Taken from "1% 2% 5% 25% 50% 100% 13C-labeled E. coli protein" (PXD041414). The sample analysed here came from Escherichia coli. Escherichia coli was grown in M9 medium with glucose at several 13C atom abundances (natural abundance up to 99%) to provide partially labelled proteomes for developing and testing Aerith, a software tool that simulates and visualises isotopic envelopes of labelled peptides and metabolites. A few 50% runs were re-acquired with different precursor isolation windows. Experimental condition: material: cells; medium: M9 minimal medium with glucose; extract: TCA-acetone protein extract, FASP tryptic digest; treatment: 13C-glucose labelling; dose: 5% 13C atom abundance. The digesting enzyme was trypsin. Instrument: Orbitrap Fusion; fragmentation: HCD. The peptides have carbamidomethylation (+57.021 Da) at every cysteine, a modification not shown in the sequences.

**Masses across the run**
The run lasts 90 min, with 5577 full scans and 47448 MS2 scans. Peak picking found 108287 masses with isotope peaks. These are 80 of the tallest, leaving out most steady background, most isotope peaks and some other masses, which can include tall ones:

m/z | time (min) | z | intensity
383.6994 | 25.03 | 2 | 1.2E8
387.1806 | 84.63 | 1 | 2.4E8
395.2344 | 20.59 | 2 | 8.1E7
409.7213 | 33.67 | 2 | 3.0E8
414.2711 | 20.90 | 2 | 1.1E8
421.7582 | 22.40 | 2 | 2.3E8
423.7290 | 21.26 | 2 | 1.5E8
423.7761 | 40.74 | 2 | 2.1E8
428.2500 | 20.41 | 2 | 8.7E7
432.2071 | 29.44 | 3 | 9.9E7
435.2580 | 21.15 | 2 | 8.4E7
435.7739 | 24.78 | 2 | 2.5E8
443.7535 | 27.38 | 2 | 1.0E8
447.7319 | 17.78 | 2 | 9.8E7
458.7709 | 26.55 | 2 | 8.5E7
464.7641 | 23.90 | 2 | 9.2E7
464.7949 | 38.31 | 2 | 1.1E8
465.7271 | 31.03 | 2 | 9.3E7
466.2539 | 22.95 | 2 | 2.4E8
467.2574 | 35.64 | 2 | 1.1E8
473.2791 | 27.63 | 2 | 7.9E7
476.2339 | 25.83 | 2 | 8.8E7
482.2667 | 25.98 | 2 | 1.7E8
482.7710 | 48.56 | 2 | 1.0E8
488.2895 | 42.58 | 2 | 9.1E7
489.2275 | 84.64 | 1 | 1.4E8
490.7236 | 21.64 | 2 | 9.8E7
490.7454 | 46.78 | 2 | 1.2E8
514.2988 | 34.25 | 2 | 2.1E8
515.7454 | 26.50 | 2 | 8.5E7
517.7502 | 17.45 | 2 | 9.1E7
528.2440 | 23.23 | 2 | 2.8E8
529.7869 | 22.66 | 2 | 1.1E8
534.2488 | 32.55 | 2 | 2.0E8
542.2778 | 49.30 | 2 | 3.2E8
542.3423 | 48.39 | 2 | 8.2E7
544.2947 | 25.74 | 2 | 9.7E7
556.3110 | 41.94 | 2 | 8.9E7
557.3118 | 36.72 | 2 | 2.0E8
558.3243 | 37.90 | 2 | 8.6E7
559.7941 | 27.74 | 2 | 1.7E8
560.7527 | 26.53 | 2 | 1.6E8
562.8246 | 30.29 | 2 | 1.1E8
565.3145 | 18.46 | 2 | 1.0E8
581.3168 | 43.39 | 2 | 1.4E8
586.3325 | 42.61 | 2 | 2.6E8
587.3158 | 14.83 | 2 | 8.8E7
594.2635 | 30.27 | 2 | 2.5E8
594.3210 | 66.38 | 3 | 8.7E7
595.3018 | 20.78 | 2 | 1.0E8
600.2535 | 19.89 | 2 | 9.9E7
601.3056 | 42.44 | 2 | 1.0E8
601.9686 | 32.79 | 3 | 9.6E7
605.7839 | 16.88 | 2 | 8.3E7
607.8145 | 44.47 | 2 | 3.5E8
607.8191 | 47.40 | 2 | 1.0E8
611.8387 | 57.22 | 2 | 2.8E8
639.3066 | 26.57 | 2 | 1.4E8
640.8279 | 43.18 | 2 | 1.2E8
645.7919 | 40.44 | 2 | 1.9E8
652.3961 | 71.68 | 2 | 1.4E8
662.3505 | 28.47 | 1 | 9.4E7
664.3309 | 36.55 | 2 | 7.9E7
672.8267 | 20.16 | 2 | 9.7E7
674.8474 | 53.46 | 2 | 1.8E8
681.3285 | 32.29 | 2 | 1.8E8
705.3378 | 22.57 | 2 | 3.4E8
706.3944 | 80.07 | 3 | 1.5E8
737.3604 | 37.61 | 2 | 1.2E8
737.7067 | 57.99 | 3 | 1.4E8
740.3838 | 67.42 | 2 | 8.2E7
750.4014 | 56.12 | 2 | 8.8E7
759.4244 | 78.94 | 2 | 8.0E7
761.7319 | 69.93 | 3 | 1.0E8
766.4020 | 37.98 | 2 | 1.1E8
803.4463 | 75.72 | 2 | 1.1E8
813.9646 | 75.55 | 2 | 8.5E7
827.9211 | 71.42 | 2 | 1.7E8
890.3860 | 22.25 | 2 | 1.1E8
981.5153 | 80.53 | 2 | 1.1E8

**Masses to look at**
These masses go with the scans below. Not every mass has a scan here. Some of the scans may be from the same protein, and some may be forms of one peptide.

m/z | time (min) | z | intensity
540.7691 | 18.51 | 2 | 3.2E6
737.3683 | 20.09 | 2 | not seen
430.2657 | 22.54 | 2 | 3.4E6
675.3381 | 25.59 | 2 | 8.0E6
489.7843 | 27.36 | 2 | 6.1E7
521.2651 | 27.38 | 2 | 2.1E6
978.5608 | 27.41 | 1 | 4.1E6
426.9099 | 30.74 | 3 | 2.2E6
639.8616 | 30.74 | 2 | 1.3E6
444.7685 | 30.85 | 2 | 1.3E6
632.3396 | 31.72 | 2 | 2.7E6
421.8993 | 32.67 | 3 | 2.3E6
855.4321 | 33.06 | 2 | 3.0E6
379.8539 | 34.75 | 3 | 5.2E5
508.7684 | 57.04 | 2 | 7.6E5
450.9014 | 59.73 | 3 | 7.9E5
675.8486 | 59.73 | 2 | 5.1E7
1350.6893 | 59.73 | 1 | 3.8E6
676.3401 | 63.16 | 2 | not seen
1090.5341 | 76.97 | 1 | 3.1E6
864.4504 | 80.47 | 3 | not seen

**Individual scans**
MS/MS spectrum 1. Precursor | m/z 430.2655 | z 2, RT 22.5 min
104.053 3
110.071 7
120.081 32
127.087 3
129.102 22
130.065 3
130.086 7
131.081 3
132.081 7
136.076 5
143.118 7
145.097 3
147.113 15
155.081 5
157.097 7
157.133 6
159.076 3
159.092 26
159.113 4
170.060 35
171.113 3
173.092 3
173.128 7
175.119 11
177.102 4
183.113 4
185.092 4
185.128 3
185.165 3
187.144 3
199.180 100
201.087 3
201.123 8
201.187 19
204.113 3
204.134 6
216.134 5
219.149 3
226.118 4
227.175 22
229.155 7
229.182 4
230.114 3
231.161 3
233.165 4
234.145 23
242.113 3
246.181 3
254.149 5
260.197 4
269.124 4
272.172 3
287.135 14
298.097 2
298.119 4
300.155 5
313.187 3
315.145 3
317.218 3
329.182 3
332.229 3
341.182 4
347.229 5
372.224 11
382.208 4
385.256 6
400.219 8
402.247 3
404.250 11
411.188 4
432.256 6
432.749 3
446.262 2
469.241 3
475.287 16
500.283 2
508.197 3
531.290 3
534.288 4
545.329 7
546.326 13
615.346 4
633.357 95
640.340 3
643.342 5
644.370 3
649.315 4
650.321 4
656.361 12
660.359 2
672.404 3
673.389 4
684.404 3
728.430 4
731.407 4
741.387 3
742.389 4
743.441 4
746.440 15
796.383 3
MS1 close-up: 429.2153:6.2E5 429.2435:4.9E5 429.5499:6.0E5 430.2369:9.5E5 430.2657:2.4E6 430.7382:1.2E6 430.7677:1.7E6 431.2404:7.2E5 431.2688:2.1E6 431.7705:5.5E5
Assignment: LLSAAGLSK
Estimated probability: 99%
From: Protein YiiM (yiiM, P32157)
Matched peaks: {"y1-H2O+": 129.102, "y1-NH3+": 130.086, "int(SA-CO)": 131.081, "int(GL-CO)": 143.118, "y1+": 147.113, "int(SA)": 159.076, "int(GL)": 171.113, "int(LS-CO)": 173.128, "int(LS-H2O)": 183.113, "a2+": 199.180, "int(LS)": 201.123, "y2-H2O+": 216.134, "b2+": 227.175, "int(SAA)": 230.114, "y2+": 234.145, "int(SAAG)": 287.135, "int(AAGL)": 313.187, "int(AGLS)": 329.182, "y3+": 347.229, "y4+": 404.250, "y5+": 475.287, "y6+": 546.326, "y7-H2O+": 615.346, "y7+": 633.357, "y8-H2O+": 728.430, "y8+": 746.440}

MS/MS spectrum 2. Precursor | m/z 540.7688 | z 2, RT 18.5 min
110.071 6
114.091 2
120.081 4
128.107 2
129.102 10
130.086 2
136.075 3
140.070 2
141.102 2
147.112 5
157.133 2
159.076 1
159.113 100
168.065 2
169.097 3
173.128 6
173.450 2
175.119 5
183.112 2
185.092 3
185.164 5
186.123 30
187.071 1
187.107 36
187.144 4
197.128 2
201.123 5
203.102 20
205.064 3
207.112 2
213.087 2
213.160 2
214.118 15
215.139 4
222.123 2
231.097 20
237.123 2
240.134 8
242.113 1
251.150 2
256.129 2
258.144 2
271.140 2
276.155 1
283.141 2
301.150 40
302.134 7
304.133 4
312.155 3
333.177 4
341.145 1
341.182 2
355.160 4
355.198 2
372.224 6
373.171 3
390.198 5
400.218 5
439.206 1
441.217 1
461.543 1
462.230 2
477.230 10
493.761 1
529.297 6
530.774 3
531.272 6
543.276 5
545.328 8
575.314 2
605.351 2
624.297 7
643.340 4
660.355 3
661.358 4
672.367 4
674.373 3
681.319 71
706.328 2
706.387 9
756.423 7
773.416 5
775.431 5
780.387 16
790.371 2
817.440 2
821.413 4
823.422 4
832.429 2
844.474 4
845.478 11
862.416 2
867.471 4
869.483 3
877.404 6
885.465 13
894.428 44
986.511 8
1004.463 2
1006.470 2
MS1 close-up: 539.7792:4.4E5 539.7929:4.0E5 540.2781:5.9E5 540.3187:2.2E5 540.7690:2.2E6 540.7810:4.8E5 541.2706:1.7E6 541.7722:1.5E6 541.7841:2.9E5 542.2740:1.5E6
Assignment: SVNVGFSGGEK
Estimated probability: 99%
From: Probable ATP-dependent transporter SufC (sufC, P77499)
Matched peaks: {"imm(F)": 120.081, "y1-H2O+": 129.102, "y1-NH3+": 130.086, "y1+": 147.112, "int(GE-CO)": 159.076, "a2+": 159.113, "b2-H2O+": 169.097, "int(VN-CO)": 186.123, "int(GE)": 187.071, "b2+": 187.107, "int(VN)": 214.118, "y2-H2O+": 258.144, "int(NVG)": 271.140, "y2+": 276.155, "b3-H2O+": 283.141, "b3+": 301.150, "y3+": 333.177, "a4+": 372.224, "y4-NH3+": 373.171, "y4+": 390.198, "b4+": 400.218, "y9-NH3++": 439.206, "y5+": 477.230, "y6+": 624.297, "y7+": 681.319, "y8+": 780.387, "y9-NH3+": 877.404, "y9+": 894.428}

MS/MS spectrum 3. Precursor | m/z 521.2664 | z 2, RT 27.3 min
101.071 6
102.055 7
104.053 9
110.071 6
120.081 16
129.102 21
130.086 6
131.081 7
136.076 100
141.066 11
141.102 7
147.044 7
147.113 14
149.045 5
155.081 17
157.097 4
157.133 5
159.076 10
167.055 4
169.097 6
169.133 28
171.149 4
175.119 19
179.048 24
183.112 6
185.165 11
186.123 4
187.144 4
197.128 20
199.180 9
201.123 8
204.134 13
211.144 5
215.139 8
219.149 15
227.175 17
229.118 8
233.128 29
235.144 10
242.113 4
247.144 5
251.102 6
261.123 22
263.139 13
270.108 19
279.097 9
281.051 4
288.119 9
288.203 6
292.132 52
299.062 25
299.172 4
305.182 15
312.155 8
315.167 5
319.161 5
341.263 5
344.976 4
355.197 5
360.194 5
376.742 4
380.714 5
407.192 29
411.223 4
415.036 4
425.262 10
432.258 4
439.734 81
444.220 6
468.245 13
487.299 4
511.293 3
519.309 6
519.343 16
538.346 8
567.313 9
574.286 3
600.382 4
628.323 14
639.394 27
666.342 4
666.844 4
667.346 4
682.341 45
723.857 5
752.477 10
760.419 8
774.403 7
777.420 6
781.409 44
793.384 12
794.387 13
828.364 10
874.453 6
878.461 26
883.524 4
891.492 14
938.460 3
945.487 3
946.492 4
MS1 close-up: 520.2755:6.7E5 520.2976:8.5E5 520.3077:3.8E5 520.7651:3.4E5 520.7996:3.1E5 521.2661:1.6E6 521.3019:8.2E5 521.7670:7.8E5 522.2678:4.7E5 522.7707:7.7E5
Assignment: YPVDVYTGK
Estimated probability: 99%
From: Protein YiiM (yiiM, P32157)
Matched peaks: {"y1-H2O+": 129.102, "y1-NH3+": 130.086, "imm(Y)": 136.076, "y1+": 147.113, "y2-H2O+": 186.123, "y2+": 204.134, "a2+": 233.128, "b2+": 261.123, "y3+": 305.182, "int(PVD)": 312.155, "b3+": 360.194, "int(PVDV)": 411.223, "y8++": 439.734, "y4+": 468.245, "y5+": 567.313, "b5+": 574.286, "y6+": 682.341, "y7+": 781.409, "y8+": 878.461}

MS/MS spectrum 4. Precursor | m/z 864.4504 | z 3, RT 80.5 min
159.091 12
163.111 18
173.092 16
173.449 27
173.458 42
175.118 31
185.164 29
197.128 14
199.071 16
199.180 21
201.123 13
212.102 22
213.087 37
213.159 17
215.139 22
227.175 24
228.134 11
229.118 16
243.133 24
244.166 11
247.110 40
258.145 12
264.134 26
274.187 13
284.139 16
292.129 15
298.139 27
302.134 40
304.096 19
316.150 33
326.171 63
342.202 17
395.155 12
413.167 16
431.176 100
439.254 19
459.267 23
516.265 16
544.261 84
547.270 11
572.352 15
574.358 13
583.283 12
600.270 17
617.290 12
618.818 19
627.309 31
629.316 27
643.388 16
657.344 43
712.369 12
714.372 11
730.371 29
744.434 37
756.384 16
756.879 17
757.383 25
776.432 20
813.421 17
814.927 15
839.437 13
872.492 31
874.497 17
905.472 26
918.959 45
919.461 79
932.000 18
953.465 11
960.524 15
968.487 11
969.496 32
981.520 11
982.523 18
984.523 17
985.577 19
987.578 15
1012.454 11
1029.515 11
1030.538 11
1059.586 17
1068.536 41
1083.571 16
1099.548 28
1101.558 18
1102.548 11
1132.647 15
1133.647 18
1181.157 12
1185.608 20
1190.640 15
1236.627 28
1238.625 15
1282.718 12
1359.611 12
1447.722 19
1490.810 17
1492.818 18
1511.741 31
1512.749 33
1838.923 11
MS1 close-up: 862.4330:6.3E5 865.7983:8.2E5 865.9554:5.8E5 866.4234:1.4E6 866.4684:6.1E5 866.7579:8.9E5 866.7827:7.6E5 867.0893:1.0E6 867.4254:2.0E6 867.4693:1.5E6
Assignment: QYPVEIPGVSNQFFLQTALNAVR
Estimated probability: 90%
From: Probable ATP-dependent transporter SufC (sufC, P77499)
Matched peaks: {"y1+": 175.118, "a2+": 264.134, "y2+": 274.187, "b2+": 292.129, "y4+": 459.267, "y5+": 572.352, "b5-NH3+": 600.270, "b5+": 617.290, "y6+": 643.388, "b6-H2O+": 712.369, "b6+": 730.371, "y7+": 744.434, "y8+": 872.492, "y9+": 985.577, "y10+": 1132.647, "y10+ 13C": 1133.647}

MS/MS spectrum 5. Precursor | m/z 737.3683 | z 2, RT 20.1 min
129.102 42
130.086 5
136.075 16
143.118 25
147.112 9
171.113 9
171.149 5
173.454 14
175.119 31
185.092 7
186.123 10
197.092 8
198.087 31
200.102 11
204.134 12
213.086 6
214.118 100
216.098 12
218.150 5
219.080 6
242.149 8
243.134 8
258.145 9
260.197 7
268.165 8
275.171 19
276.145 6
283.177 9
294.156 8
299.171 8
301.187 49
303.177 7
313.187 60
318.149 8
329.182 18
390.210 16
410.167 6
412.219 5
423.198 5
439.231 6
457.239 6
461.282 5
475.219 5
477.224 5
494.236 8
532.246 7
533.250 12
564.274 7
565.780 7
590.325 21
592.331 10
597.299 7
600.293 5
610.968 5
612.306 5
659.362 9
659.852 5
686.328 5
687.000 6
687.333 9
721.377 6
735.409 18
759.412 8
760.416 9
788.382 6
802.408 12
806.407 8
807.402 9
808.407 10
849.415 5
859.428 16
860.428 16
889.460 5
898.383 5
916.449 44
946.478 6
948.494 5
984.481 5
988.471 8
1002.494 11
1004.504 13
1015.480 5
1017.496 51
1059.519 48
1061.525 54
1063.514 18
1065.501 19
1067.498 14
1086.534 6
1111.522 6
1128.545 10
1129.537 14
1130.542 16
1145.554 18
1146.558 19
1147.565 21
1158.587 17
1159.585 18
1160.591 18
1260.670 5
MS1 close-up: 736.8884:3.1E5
Assignment: ASGIQTGGPDSLSQR
Estimated probability: 99%
From: UPF0178 protein YaiI (yaiI, P0A8D5)
Matched peaks: {"y1+": 175.119, "b3-H2O+": 198.087, "b3+": 216.098, "int(SGI)": 258.145, "int(GIQ)": 299.171, "a4+": 301.187, "y2+": 303.177, "b4+": 329.182, "y3+": 390.210, "b5-H2O+": 439.231, "b5+": 457.239, "y11-H2O++": 564.274, "y5+": 590.325, "b7-H2O+": 597.299, "y7+": 802.408, "y8+": 859.428, "y8+ 13C": 860.428, "y9+": 916.449, "y10+": 1017.496, "b12-NH3+": 1067.498, "y11+": 1145.554, "y11+ 13C": 1146.558, "y11+ 13C2": 1147.565}

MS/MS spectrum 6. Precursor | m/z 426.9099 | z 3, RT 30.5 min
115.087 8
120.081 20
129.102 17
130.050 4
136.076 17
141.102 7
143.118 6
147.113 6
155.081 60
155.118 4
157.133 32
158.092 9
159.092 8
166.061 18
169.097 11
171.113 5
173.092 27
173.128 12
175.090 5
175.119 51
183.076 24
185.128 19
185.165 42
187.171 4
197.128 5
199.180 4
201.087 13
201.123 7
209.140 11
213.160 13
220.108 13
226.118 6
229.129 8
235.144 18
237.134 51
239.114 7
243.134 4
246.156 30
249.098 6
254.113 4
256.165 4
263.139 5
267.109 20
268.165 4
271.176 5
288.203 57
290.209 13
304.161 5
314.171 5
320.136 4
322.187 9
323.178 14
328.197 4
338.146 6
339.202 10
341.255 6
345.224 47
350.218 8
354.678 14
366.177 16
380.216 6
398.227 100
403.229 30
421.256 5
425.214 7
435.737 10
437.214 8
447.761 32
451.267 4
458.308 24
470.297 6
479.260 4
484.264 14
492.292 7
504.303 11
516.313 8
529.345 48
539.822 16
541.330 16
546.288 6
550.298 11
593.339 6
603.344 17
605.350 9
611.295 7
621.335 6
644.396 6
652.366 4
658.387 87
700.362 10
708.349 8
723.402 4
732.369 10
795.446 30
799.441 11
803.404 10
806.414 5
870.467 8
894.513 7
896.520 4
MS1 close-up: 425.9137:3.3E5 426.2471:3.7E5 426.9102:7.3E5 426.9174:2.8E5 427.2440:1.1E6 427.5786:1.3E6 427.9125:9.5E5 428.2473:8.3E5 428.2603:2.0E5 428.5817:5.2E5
Assignment: EAALVHEALVAR
Estimated probability: 99%
From: GTP cyclohydrolase 1 (folE, P0A6T7)
Matched peaks: {"int(VA-CO)": 143.118, "int(AL-CO)": 157.133, "y1-NH3+": 158.092, "int(VA)": 171.113, "a2+": 173.092, "y1+": 175.119, "b2-H2O+": 183.076, "int(AL)": 185.128, "int(LV-CO)": 185.165, "b2+": 201.087, "int(VH-CO)": 209.140, "int(LV)": 213.160, "y2-NH3+": 229.129, "int(VH)": 237.134, "int(HE-CO)": 239.114, "y2+": 246.156, "int(HE-H2O)": 249.098, "b3-H2O+": 254.113, "int(AAL)": 256.165, "int(HE)": 267.109, "int(EAL)": 314.171, "int(HEA-H2O)": 320.136, "y3-NH3+": 328.197, "int(HEA)": 338.146, "y3+": 345.224, "int(LVH)": 350.218, "int(VHE)": 366.177, "y7++": 398.227, "int(ALVH)": 421.256, "int(VHEA)": 437.214, "y8++": 447.761, "y4+": 458.308, "int(LVHE)": 479.260, "y9++": 504.303, "y5+": 529.345, "y10++": 539.822, "a6+": 593.339, "b6+": 621.335, "y6+": 658.387, "b7-H2O+": 732.369, "y7+": 795.446, "b8-H2O+": 803.404, "y8+": 894.513}

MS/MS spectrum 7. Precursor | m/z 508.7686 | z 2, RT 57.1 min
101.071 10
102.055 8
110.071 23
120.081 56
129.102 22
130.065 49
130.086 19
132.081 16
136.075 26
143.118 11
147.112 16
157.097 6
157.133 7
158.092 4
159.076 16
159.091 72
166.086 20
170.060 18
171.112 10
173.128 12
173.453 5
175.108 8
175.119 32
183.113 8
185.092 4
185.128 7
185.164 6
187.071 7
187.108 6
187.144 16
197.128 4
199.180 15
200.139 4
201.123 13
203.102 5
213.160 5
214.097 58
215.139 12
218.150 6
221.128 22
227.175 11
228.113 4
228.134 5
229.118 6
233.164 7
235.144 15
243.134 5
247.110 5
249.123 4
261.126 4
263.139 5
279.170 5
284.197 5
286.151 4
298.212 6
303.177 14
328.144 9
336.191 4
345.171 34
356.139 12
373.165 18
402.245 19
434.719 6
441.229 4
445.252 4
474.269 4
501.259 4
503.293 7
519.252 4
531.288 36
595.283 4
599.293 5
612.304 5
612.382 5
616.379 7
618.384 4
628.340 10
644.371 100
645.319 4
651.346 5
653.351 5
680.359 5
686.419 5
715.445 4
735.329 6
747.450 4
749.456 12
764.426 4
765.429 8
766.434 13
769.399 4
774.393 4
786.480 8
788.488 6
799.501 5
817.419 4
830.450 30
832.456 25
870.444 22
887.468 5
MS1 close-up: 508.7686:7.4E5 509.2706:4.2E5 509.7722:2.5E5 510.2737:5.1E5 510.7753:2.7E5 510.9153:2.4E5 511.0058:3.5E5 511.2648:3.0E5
Assignment: WWLEVQR
Estimated probability: 99%
From: UPF0178 protein YaiI (yaiI, P0A8D5)
Matched peaks: {"imm(Q)": 101.071, "imm(E)": 102.055, "y1-NH3+": 158.092, "imm(W)": 159.091, "y1+": 175.119, "y2-NH3+": 286.151, "y2+": 303.177, "a2+": 345.171, "b2+": 373.165, "y3+": 402.245, "y4+": 531.288, "y5+": 644.371, "y6+": 830.450}

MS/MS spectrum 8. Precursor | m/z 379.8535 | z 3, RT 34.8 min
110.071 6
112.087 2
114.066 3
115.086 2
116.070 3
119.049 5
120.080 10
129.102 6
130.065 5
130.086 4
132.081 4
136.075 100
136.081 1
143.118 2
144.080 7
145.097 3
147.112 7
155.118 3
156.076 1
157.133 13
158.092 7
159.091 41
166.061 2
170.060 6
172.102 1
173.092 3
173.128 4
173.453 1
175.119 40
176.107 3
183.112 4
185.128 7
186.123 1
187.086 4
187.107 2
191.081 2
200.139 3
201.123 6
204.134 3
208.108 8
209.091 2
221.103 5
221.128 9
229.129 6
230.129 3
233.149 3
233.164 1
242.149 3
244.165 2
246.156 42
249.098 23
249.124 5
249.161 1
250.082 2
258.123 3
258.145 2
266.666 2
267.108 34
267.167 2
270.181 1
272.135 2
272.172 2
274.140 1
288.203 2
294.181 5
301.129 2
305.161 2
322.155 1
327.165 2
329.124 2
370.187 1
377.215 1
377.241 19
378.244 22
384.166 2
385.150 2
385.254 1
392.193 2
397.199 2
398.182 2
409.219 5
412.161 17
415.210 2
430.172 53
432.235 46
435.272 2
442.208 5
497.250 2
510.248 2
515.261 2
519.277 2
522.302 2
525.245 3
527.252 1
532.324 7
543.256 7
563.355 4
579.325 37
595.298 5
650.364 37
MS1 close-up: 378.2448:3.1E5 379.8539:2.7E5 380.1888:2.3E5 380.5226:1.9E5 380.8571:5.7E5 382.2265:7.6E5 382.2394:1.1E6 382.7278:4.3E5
Assignment: EHYLYWAR
Estimated probability: 99%
From: Protein YiiM (yiiM, P32157)
Matched peaks: {"imm(H)": 110.071, "imm(R-NH3)": 112.087, "imm(Y)": 136.075, "y1-NH3+": 158.092, "imm(W)": 159.091, "y1+": 175.119, "y3-NH3++": 208.108, "y2-NH3+": 229.129, "int(WA-CO)": 230.129, "y2+": 246.156, "b2-H2O+": 249.098, "int(WA)": 258.123, "b2+": 267.108, "b4++": 272.135, "int(HY)": 301.129, "b3-H2O+": 412.161, "y3-NH3+": 415.210, "b3+": 430.172, "y3+": 432.235, "a4+": 515.261, "b4-H2O+": 525.245, "b4+": 543.256, "y4+": 595.298}

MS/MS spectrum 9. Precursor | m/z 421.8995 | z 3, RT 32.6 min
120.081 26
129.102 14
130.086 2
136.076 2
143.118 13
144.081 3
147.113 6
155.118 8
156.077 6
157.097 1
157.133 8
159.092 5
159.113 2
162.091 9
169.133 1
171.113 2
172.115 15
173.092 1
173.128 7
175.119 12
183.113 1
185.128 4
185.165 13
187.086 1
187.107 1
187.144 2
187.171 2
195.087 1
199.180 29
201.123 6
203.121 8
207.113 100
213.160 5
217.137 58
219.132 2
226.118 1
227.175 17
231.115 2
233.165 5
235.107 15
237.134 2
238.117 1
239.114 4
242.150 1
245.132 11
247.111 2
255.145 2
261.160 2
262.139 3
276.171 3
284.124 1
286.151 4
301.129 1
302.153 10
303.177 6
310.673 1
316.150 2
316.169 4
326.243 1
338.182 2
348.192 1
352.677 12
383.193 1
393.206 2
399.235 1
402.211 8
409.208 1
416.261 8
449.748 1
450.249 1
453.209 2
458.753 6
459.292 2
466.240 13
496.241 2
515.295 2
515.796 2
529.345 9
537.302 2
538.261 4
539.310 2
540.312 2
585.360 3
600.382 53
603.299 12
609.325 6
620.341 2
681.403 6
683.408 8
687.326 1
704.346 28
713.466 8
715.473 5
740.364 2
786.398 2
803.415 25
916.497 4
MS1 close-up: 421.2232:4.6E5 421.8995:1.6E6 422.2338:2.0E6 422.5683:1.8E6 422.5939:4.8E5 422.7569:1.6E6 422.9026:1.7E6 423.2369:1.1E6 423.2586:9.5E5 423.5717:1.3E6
Assignment: SFIIVTHYQR
Estimated probability: 99%
From: Probable ATP-dependent transporter SufC (sufC, P77499)
Matched peaks: {"imm(F)": 120.081, "imm(Y)": 136.076, "int(VT-CO)": 173.128, "y1+": 175.119, "int(VT-H2O)": 183.113, "int(IV-CO)": 185.165, "int(II-CO)": 199.180, "int(VT)": 201.123, "a2+": 207.113, "int(IV)": 213.160, "int(II)": 227.175, "int(FI-CO)": 233.165, "b2+": 235.107, "int(TH)": 239.114, "int(FI)": 261.160, "y2-NH3+": 286.151, "int(HY)": 301.129, "y4++": 302.153, "y2+": 303.177, "int(IIV)": 326.243, "int(VTH)": 338.182, "b3+": 348.192, "y5++": 352.677, "y6-H2O++": 393.206, "y6++": 402.211, "y7-H2O++": 449.748, "y7-H2O++ 13C": 450.249, "y7++": 458.753, "y3+": 466.240, "y8++": 515.295, "y8++ 13C": 515.796, "y4+": 603.299, "y5-NH3+": 687.326, "y5+": 704.346, "y6+": 803.415, "y7+": 916.497}

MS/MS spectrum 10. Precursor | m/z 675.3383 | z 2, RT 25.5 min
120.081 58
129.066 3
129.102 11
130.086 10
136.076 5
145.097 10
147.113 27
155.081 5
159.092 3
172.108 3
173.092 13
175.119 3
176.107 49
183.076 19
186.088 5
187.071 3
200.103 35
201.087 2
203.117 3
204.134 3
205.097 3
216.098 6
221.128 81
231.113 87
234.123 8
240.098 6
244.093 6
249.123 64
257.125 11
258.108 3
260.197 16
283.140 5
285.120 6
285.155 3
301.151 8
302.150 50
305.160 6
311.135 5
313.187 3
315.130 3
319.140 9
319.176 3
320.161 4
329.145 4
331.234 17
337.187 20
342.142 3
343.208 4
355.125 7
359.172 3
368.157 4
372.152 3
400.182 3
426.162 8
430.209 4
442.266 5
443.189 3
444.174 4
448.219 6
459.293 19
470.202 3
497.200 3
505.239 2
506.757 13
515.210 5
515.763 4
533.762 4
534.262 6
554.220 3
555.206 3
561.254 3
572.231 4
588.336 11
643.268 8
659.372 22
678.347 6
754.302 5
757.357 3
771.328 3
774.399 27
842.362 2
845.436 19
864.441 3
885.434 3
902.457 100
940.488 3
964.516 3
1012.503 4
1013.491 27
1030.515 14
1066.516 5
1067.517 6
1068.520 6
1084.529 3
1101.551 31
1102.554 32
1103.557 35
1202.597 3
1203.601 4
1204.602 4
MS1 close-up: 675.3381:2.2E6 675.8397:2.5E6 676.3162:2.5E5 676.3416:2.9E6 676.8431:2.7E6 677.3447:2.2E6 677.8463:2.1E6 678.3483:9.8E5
Assignment: FTAQGADAEQALK
Estimated probability: 99%
From: Multiphosphoryl transfer protein (fruB, P69812)
Matched peaks: {"imm(F)": 120.081, "int(GA)": 129.066, "y1-H2O+": 129.102, "y1-NH3+": 130.086, "int(TA-CO)": 145.097, "y1+": 147.113, "int(TA-H2O)": 155.081, "int(AQ-CO)": 172.108, "int(TA)": 173.092, "int(AE-H2O)": 183.076, "int(QG)": 186.088, "int(AD)": 187.071, "int(AQ)": 200.103, "int(AE)": 201.087, "a2+": 221.128, "b2-H2O+": 231.113, "int(EQ-H2O)": 240.098, "int(GAD)": 244.093, "b2+": 249.123, "int(AQG)": 257.125, "int(EQ)": 258.108, "y2+": 260.197, "int(TAQ-H2O)": 283.140, "int(TAQ)": 301.151, "b3-H2O+": 302.150, "int(AEQ-H2O)": 311.135, "int(QAL)": 313.187, "int(GADA)": 315.130, "b3+": 320.161, "int(AEQ)": 329.145, "y3+": 331.234, "int(QGAD)": 372.152, "int(AEQA)": 400.182, "b4-H2O+": 430.209, "y4-NH3+": 442.266, "int(DAEQ)": 444.174, "b4+": 448.219, "y4+": 459.293, "b5+": 505.239, "y10-H2O++": 506.757, "y10++": 515.763, "y5+": 588.336, "y6+": 659.372, "y7+": 774.399, "y8+": 845.436, "y9-NH3+": 885.434, "y9+": 902.457, "y10-H2O+": 1012.503, "y10-NH3+": 1013.491, "y10+": 1030.515, "y11-NH3+": 1084.529, "y11+": 1101.551, "y11+ 13C": 1102.554, "y11+ 13C2": 1103.557, "y12+": 1202.597, "y12+ 13C": 1203.601, "y12+ 13C2": 1204.602}

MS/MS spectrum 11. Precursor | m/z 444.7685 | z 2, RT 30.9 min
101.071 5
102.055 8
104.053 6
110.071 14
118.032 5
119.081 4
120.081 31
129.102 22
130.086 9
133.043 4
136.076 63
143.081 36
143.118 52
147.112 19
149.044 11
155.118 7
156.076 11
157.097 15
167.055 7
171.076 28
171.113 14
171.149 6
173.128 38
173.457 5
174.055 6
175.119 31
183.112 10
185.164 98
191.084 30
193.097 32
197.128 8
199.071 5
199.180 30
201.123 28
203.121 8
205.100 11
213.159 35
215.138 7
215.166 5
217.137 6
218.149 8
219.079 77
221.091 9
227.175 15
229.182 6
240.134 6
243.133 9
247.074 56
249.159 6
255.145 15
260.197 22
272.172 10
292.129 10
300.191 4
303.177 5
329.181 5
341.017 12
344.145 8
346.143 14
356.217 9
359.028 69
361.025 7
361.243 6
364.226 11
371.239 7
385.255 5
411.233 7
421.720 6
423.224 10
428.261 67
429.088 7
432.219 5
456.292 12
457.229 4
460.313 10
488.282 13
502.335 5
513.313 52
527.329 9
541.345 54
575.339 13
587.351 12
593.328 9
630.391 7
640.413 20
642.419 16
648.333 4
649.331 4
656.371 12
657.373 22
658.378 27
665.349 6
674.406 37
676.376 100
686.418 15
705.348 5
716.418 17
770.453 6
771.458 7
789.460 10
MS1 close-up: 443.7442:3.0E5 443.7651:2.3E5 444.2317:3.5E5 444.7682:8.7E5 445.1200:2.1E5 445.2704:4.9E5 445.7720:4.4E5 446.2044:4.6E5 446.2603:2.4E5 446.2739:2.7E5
Assignment: VLYGALPR
Estimated probability: 99%
From: Ribose import ATP-binding protein RbsA 1 (rbsA1, Q8XAW7) (or a close relative)
Matched peaks: {"imm(Y)": 136.076, "y1+": 175.119, "a2+": 185.164, "b2+": 213.159, "y2-NH3+": 255.145, "y2+": 272.172, "int(YGA)": 292.129, "y3+": 385.255, "y4+": 456.292, "y5+": 513.313, "y6+": 676.376, "y7+": 789.460}
Likely co-fragmented peptide: DMVIGPVR, charge 2, m/z 443.74; its peaks: b2+ 247.074, b3+ 346.143, y3+ 371.239, y4+ 428.261, y5+ 541.345, y6+ 640.413, y7+ 771.458

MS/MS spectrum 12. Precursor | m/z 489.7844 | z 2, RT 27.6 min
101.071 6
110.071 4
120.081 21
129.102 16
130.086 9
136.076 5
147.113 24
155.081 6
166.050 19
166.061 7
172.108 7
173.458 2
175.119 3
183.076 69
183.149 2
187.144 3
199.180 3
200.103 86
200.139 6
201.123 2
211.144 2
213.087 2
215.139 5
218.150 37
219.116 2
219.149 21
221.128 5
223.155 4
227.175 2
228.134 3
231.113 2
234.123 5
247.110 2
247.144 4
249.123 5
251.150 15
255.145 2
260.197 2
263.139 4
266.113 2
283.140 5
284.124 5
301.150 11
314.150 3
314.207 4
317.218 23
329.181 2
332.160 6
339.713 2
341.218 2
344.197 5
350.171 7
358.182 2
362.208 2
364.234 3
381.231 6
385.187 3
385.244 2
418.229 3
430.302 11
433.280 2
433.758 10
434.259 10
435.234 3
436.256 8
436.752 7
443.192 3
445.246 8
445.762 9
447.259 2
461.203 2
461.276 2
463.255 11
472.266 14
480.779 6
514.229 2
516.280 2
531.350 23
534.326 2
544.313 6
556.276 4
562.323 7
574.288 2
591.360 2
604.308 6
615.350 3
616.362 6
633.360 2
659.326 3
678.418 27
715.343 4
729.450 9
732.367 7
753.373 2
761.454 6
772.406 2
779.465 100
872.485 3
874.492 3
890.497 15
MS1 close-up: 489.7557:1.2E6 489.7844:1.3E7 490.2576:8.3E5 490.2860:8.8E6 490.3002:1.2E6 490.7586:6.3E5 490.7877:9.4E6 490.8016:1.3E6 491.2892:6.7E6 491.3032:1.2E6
Assignment: AQTFTLVAK
Estimated probability: 99%
From: Thiol peroxidase (tpx, P0A864)
Matched peaks: {"imm(Q)": 101.071, "imm(F)": 120.081, "y1-H2O+": 129.102, "y1-NH3+": 130.086, "y1+": 147.113, "a2+": 172.108, "b2-NH3+": 183.076, "int(TL-CO)": 187.144, "b2+": 200.103, "y2-H2O+": 200.139, "y2-NH3+": 201.123, "int(TL)": 215.139, "y2+": 218.150, "int(TF-CO)": 221.128, "int(TF-H2O)": 231.113, "int(TF)": 249.123, "b3-H2O+": 283.140, "b3-NH3+": 284.124, "b3+": 301.150, "int(TLV)": 314.207, "y3+": 317.218, "int(TFT-H2O)": 332.160, "y6++": 339.713, "int(FTL-H2O)": 344.197, "int(TFT)": 350.171, "int(FTL)": 362.208, "y7-H2O++": 381.231, "int(TLVA)": 385.244, "y4+": 430.302, "int(FTLV)": 461.276, "int(TFTL)": 463.255, "prec-H2O++": 480.779, "y5+": 531.350, "y6+": 678.418, "y7-H2O+": 761.454, "y7+": 779.465, "y8-NH3+": 890.497}

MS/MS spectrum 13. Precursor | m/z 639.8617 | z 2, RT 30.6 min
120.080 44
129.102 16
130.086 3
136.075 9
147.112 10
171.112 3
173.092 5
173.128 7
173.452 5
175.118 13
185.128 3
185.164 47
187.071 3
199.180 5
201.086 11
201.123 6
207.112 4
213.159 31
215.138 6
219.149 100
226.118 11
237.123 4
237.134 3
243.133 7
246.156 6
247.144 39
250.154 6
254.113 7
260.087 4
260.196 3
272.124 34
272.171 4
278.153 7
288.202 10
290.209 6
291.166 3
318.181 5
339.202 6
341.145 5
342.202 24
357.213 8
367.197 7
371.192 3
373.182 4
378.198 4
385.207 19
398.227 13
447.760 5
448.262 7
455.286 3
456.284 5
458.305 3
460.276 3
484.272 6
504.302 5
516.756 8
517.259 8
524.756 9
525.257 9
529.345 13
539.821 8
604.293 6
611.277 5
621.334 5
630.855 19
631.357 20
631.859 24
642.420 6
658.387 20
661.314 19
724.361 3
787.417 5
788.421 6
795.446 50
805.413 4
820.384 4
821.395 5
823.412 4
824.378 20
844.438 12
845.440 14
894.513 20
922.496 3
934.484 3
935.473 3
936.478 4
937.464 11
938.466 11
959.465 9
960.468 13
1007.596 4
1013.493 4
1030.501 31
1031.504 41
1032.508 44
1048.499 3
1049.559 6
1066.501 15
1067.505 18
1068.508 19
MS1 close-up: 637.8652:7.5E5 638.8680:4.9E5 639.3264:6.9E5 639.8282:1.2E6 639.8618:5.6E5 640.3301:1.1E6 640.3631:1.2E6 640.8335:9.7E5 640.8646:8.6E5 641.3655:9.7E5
Same neutral mass as scan 6, at another charge and at about the same time. The peaks in common include that scan's y5+, y6+, y7+, y7++, y8+, y8++, y9++ and y10++.
Assignment: EAALVHEALVAR
Estimated probability: 99%
From: GTP cyclohydrolase 1 (folE, P0A6T7)
Matched peaks: {"a2+": 173.092, "y1+": 175.118, "b2+": 201.086, "y2+": 246.156, "b3-H2O+": 254.113, "b3+": 272.124, "a4+": 357.213, "b4-H2O+": 367.197, "b4+": 385.207, "y7++": 398.227, "y8++": 447.760, "y4+": 458.305, "b5+": 484.272, "y9++": 504.302, "y5+": 529.345, "y10++": 539.821, "b6+": 621.334, "prec-H2O++": 630.855, "prec-H2O++ 13C": 631.357, "prec-H2O++ 13C2": 631.859, "y6+": 658.387, "y7+": 795.446, "y8+": 894.513, "y9+": 1007.596}

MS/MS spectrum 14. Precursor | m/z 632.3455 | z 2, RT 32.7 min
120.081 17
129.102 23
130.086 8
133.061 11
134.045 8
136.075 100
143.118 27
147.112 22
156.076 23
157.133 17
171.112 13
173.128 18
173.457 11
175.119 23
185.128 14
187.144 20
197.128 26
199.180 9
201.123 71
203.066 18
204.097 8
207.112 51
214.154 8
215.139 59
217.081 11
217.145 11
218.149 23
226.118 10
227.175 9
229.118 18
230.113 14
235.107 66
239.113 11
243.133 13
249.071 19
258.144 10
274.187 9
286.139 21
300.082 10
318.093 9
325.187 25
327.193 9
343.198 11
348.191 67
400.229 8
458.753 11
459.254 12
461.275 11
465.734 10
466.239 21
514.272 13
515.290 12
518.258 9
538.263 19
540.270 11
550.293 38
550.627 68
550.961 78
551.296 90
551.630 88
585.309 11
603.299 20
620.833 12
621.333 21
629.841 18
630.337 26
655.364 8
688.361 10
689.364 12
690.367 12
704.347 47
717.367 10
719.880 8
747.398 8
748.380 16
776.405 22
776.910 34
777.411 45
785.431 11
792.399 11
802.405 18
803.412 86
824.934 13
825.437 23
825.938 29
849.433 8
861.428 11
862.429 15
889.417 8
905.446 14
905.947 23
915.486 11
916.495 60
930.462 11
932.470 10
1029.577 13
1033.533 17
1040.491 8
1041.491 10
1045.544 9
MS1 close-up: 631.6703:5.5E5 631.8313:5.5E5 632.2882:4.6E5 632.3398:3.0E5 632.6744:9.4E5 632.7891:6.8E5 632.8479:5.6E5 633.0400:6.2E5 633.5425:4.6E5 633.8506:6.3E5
Same neutral mass as scan 9, at another charge and at about the same time. Shared peaks include scan 9's y1+, y3+, y4+, y5+, y6+, y7+, y7++ and y8++.
Assignment: SFIIVTHYQR
Estimated probability: 99%
From: Probable ATP-dependent transporter SufC (sufC, P77499)
Matched peaks: {"imm(F)": 120.081, "imm(Y)": 136.075, "y1+": 175.119, "a2+": 207.112, "b2+": 235.107, "b3+": 348.191, "y7++": 458.753, "y7++ 13C": 459.254, "b4+": 461.275, "y3+": 466.239, "y8++": 515.290, "y4+": 603.299, "y5+": 704.347, "y6+": 803.412, "y7+": 916.495, "y8+": 1029.577}

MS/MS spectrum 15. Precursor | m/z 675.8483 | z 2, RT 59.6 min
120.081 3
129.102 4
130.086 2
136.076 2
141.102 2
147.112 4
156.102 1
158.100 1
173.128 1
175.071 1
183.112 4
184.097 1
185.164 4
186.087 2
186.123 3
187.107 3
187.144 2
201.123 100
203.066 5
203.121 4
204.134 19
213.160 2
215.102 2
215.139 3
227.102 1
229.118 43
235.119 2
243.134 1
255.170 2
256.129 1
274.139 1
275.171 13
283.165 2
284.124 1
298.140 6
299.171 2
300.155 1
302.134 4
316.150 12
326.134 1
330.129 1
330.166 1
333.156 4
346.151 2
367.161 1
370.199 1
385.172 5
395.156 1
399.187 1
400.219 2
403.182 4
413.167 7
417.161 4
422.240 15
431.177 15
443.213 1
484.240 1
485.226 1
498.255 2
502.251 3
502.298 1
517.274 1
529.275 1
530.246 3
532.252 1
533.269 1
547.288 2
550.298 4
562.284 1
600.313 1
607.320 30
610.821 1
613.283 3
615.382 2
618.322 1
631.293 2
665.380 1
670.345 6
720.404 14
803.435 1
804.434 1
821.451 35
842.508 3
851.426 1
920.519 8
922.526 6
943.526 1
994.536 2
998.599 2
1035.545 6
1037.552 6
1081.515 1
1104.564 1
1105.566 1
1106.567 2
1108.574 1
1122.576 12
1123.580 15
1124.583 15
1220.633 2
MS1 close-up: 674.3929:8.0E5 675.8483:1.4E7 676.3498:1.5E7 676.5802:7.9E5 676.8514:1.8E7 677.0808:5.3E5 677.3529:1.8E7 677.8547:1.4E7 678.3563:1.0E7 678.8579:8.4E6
Assignment: DLSDVTLGQFAGK
Estimated probability: 99%
From: Thiol peroxidase (tpx, P0A864)
Matched peaks: {"imm(F)": 120.081, "y1-H2O+": 129.102, "y1-NH3+": 130.086, "y1+": 147.112, "int(SD-CO)": 175.071, "int(GQ)": 186.087, "y2-H2O+": 186.123, "y2-NH3+": 187.107, "int(TL-CO)": 187.144, "a2+": 201.123, "int(SD)": 203.066, "y2+": 204.134, "int(DV)": 215.102, "int(TL)": 215.139, "b2+": 229.118, "y3+": 275.171, "int(SDV-H2O)": 284.124, "b3-H2O+": 298.140, "int(LGQ)": 299.171, "int(SDV)": 302.134, "b3+": 316.150, "int(GQF)": 333.156, "int(TLGQ)": 400.219, "a4+": 403.182, "b4-H2O+": 413.167, "y4+": 422.240, "b4+": 431.177, "a5+": 502.251, "b5+": 530.246, "y5-NH3+": 533.269, "y5+": 550.298, "y6+": 607.320, "b6-H2O+": 613.283, "b6+": 631.293, "y7+": 720.404, "y8-H2O+": 803.435, "y8+": 821.451, "y9+": 920.519, "y10+": 1035.545, "y11-H2O+": 1104.564, "y11-H2O+ 13C": 1105.566, "y11-H2O+ 13C2": 1106.567, "y11+": 1122.576, "y11+ 13C": 1123.580, "y11+ 13C2": 1124.583}

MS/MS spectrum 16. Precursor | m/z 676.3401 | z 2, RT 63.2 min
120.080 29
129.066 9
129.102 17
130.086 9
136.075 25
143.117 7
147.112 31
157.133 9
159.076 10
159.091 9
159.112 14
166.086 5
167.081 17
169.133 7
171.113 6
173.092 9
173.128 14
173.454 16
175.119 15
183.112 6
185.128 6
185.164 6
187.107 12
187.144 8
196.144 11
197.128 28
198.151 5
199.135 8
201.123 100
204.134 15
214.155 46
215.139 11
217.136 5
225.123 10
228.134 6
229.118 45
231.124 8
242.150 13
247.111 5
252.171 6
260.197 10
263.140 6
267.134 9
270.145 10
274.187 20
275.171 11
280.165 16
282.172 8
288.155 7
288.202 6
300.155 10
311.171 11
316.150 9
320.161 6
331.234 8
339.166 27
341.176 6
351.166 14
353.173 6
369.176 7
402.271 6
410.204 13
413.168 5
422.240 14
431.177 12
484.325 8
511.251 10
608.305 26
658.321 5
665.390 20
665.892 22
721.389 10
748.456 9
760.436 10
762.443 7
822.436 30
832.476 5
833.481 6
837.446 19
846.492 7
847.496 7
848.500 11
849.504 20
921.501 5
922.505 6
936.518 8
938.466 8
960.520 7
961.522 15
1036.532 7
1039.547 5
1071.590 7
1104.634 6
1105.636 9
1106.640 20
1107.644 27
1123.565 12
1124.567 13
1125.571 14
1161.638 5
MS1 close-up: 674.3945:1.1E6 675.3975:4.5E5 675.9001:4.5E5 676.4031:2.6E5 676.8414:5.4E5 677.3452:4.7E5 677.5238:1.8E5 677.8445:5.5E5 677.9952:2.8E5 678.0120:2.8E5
Relative to scan 15, this peptide measures about 0.98 Da heavier. Shared peaks include that scan's b2+, b3+, b4+, y1+, y2+, y3+ and y4+. Moved by the same mass: scan 15's y6+ to 608.305, y7+ to 721.389, y8+ to 822.436, y9+ to 921.501, y10+ to 1036.532.
Assignment: DLSDVTLGQ[Deamidated]FAGK
Estimated probability: 98%
From: Thiol peroxidase (tpx, P0A864)
Matched peaks: {"imm(F)": 120.080, "y1-H2O+": 129.102, "y1-NH3+": 130.086, "y1+": 147.112, "y2-NH3+": 187.107, "a2+": 201.123, "y2+": 204.134, "b2+": 229.118, "y3+": 275.171, "a3+": 288.155, "int(LGQ[Deamidated])": 300.155, "b3+": 316.150, "b4-H2O+": 413.168, "y4+": 422.240, "b4+": 431.177, "y6+": 608.305, "y7+": 721.389, "y8+": 822.436, "y9+": 921.501, "y9+ 13C": 922.505, "y10+": 1036.532, "y11+": 1123.565, "y11+ 13C": 1124.567, "y11+ 13C2": 1125.571}

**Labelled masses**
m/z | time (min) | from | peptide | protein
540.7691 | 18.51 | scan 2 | SVNVGFSGGEK | sufC
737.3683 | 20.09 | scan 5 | ASGIQTGGPDSLSQR | yaiI
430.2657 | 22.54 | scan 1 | LLSAAGLSK | yiiM
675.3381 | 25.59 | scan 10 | FTAQGADAEQALK | fruB
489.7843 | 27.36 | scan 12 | AQTFTLVAK | tpx
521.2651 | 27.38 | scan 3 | YPVDVYTGK | yiiM
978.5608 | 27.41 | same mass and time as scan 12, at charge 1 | AQTFTLVAK | tpx
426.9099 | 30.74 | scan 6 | EAALVHEALVAR | folE
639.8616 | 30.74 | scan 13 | EAALVHEALVAR | folE
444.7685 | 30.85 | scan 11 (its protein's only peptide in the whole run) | VLYGALPR | rbsA1 (or a close relative) (rests on one peptide)
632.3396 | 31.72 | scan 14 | SFIIVTHYQR | sufC
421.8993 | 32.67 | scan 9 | SFIIVTHYQR | sufC
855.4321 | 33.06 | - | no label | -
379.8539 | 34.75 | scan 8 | EHYLYWAR | yiiM
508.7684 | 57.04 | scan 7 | WWLEVQR | yaiI
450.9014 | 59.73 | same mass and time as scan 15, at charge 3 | DLSDVTLGQFAGK | tpx
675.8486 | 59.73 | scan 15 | DLSDVTLGQFAGK | tpx
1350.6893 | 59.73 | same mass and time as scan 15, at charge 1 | DLSDVTLGQFAGK | tpx
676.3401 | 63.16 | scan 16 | DLSDVTLGQ[Deamidated]FAGK | tpx
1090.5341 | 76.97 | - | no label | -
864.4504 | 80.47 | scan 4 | QYPVEIPGVSNQFFLQTALNAVR | sufC

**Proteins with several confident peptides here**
- Scans 1, 3 and 8: 3 peptides of Protein YiiM (yiiM, P32157). These scans cover residues 3-11, 63-70 and 191-199 of its 224 residues.
- Scans 2, 4, 9 and 14: 3 peptides of Probable ATP-dependent transporter SufC (sufC, P77499). These scans cover residues 85-107, 141-151 and 197-206 of its 248 residues.
- Scans 5 and 7: 2 peptides of UPF0178 protein YaiI (yaiI, P0A8D5). These scans cover residues 117-131 and 143-149 of its 152 residues.
- Scans 12, 15 and 16: 2 peptides of Thiol peroxidase (tpx, P0A864). These scans cover residues 25-46 of its 168 residues.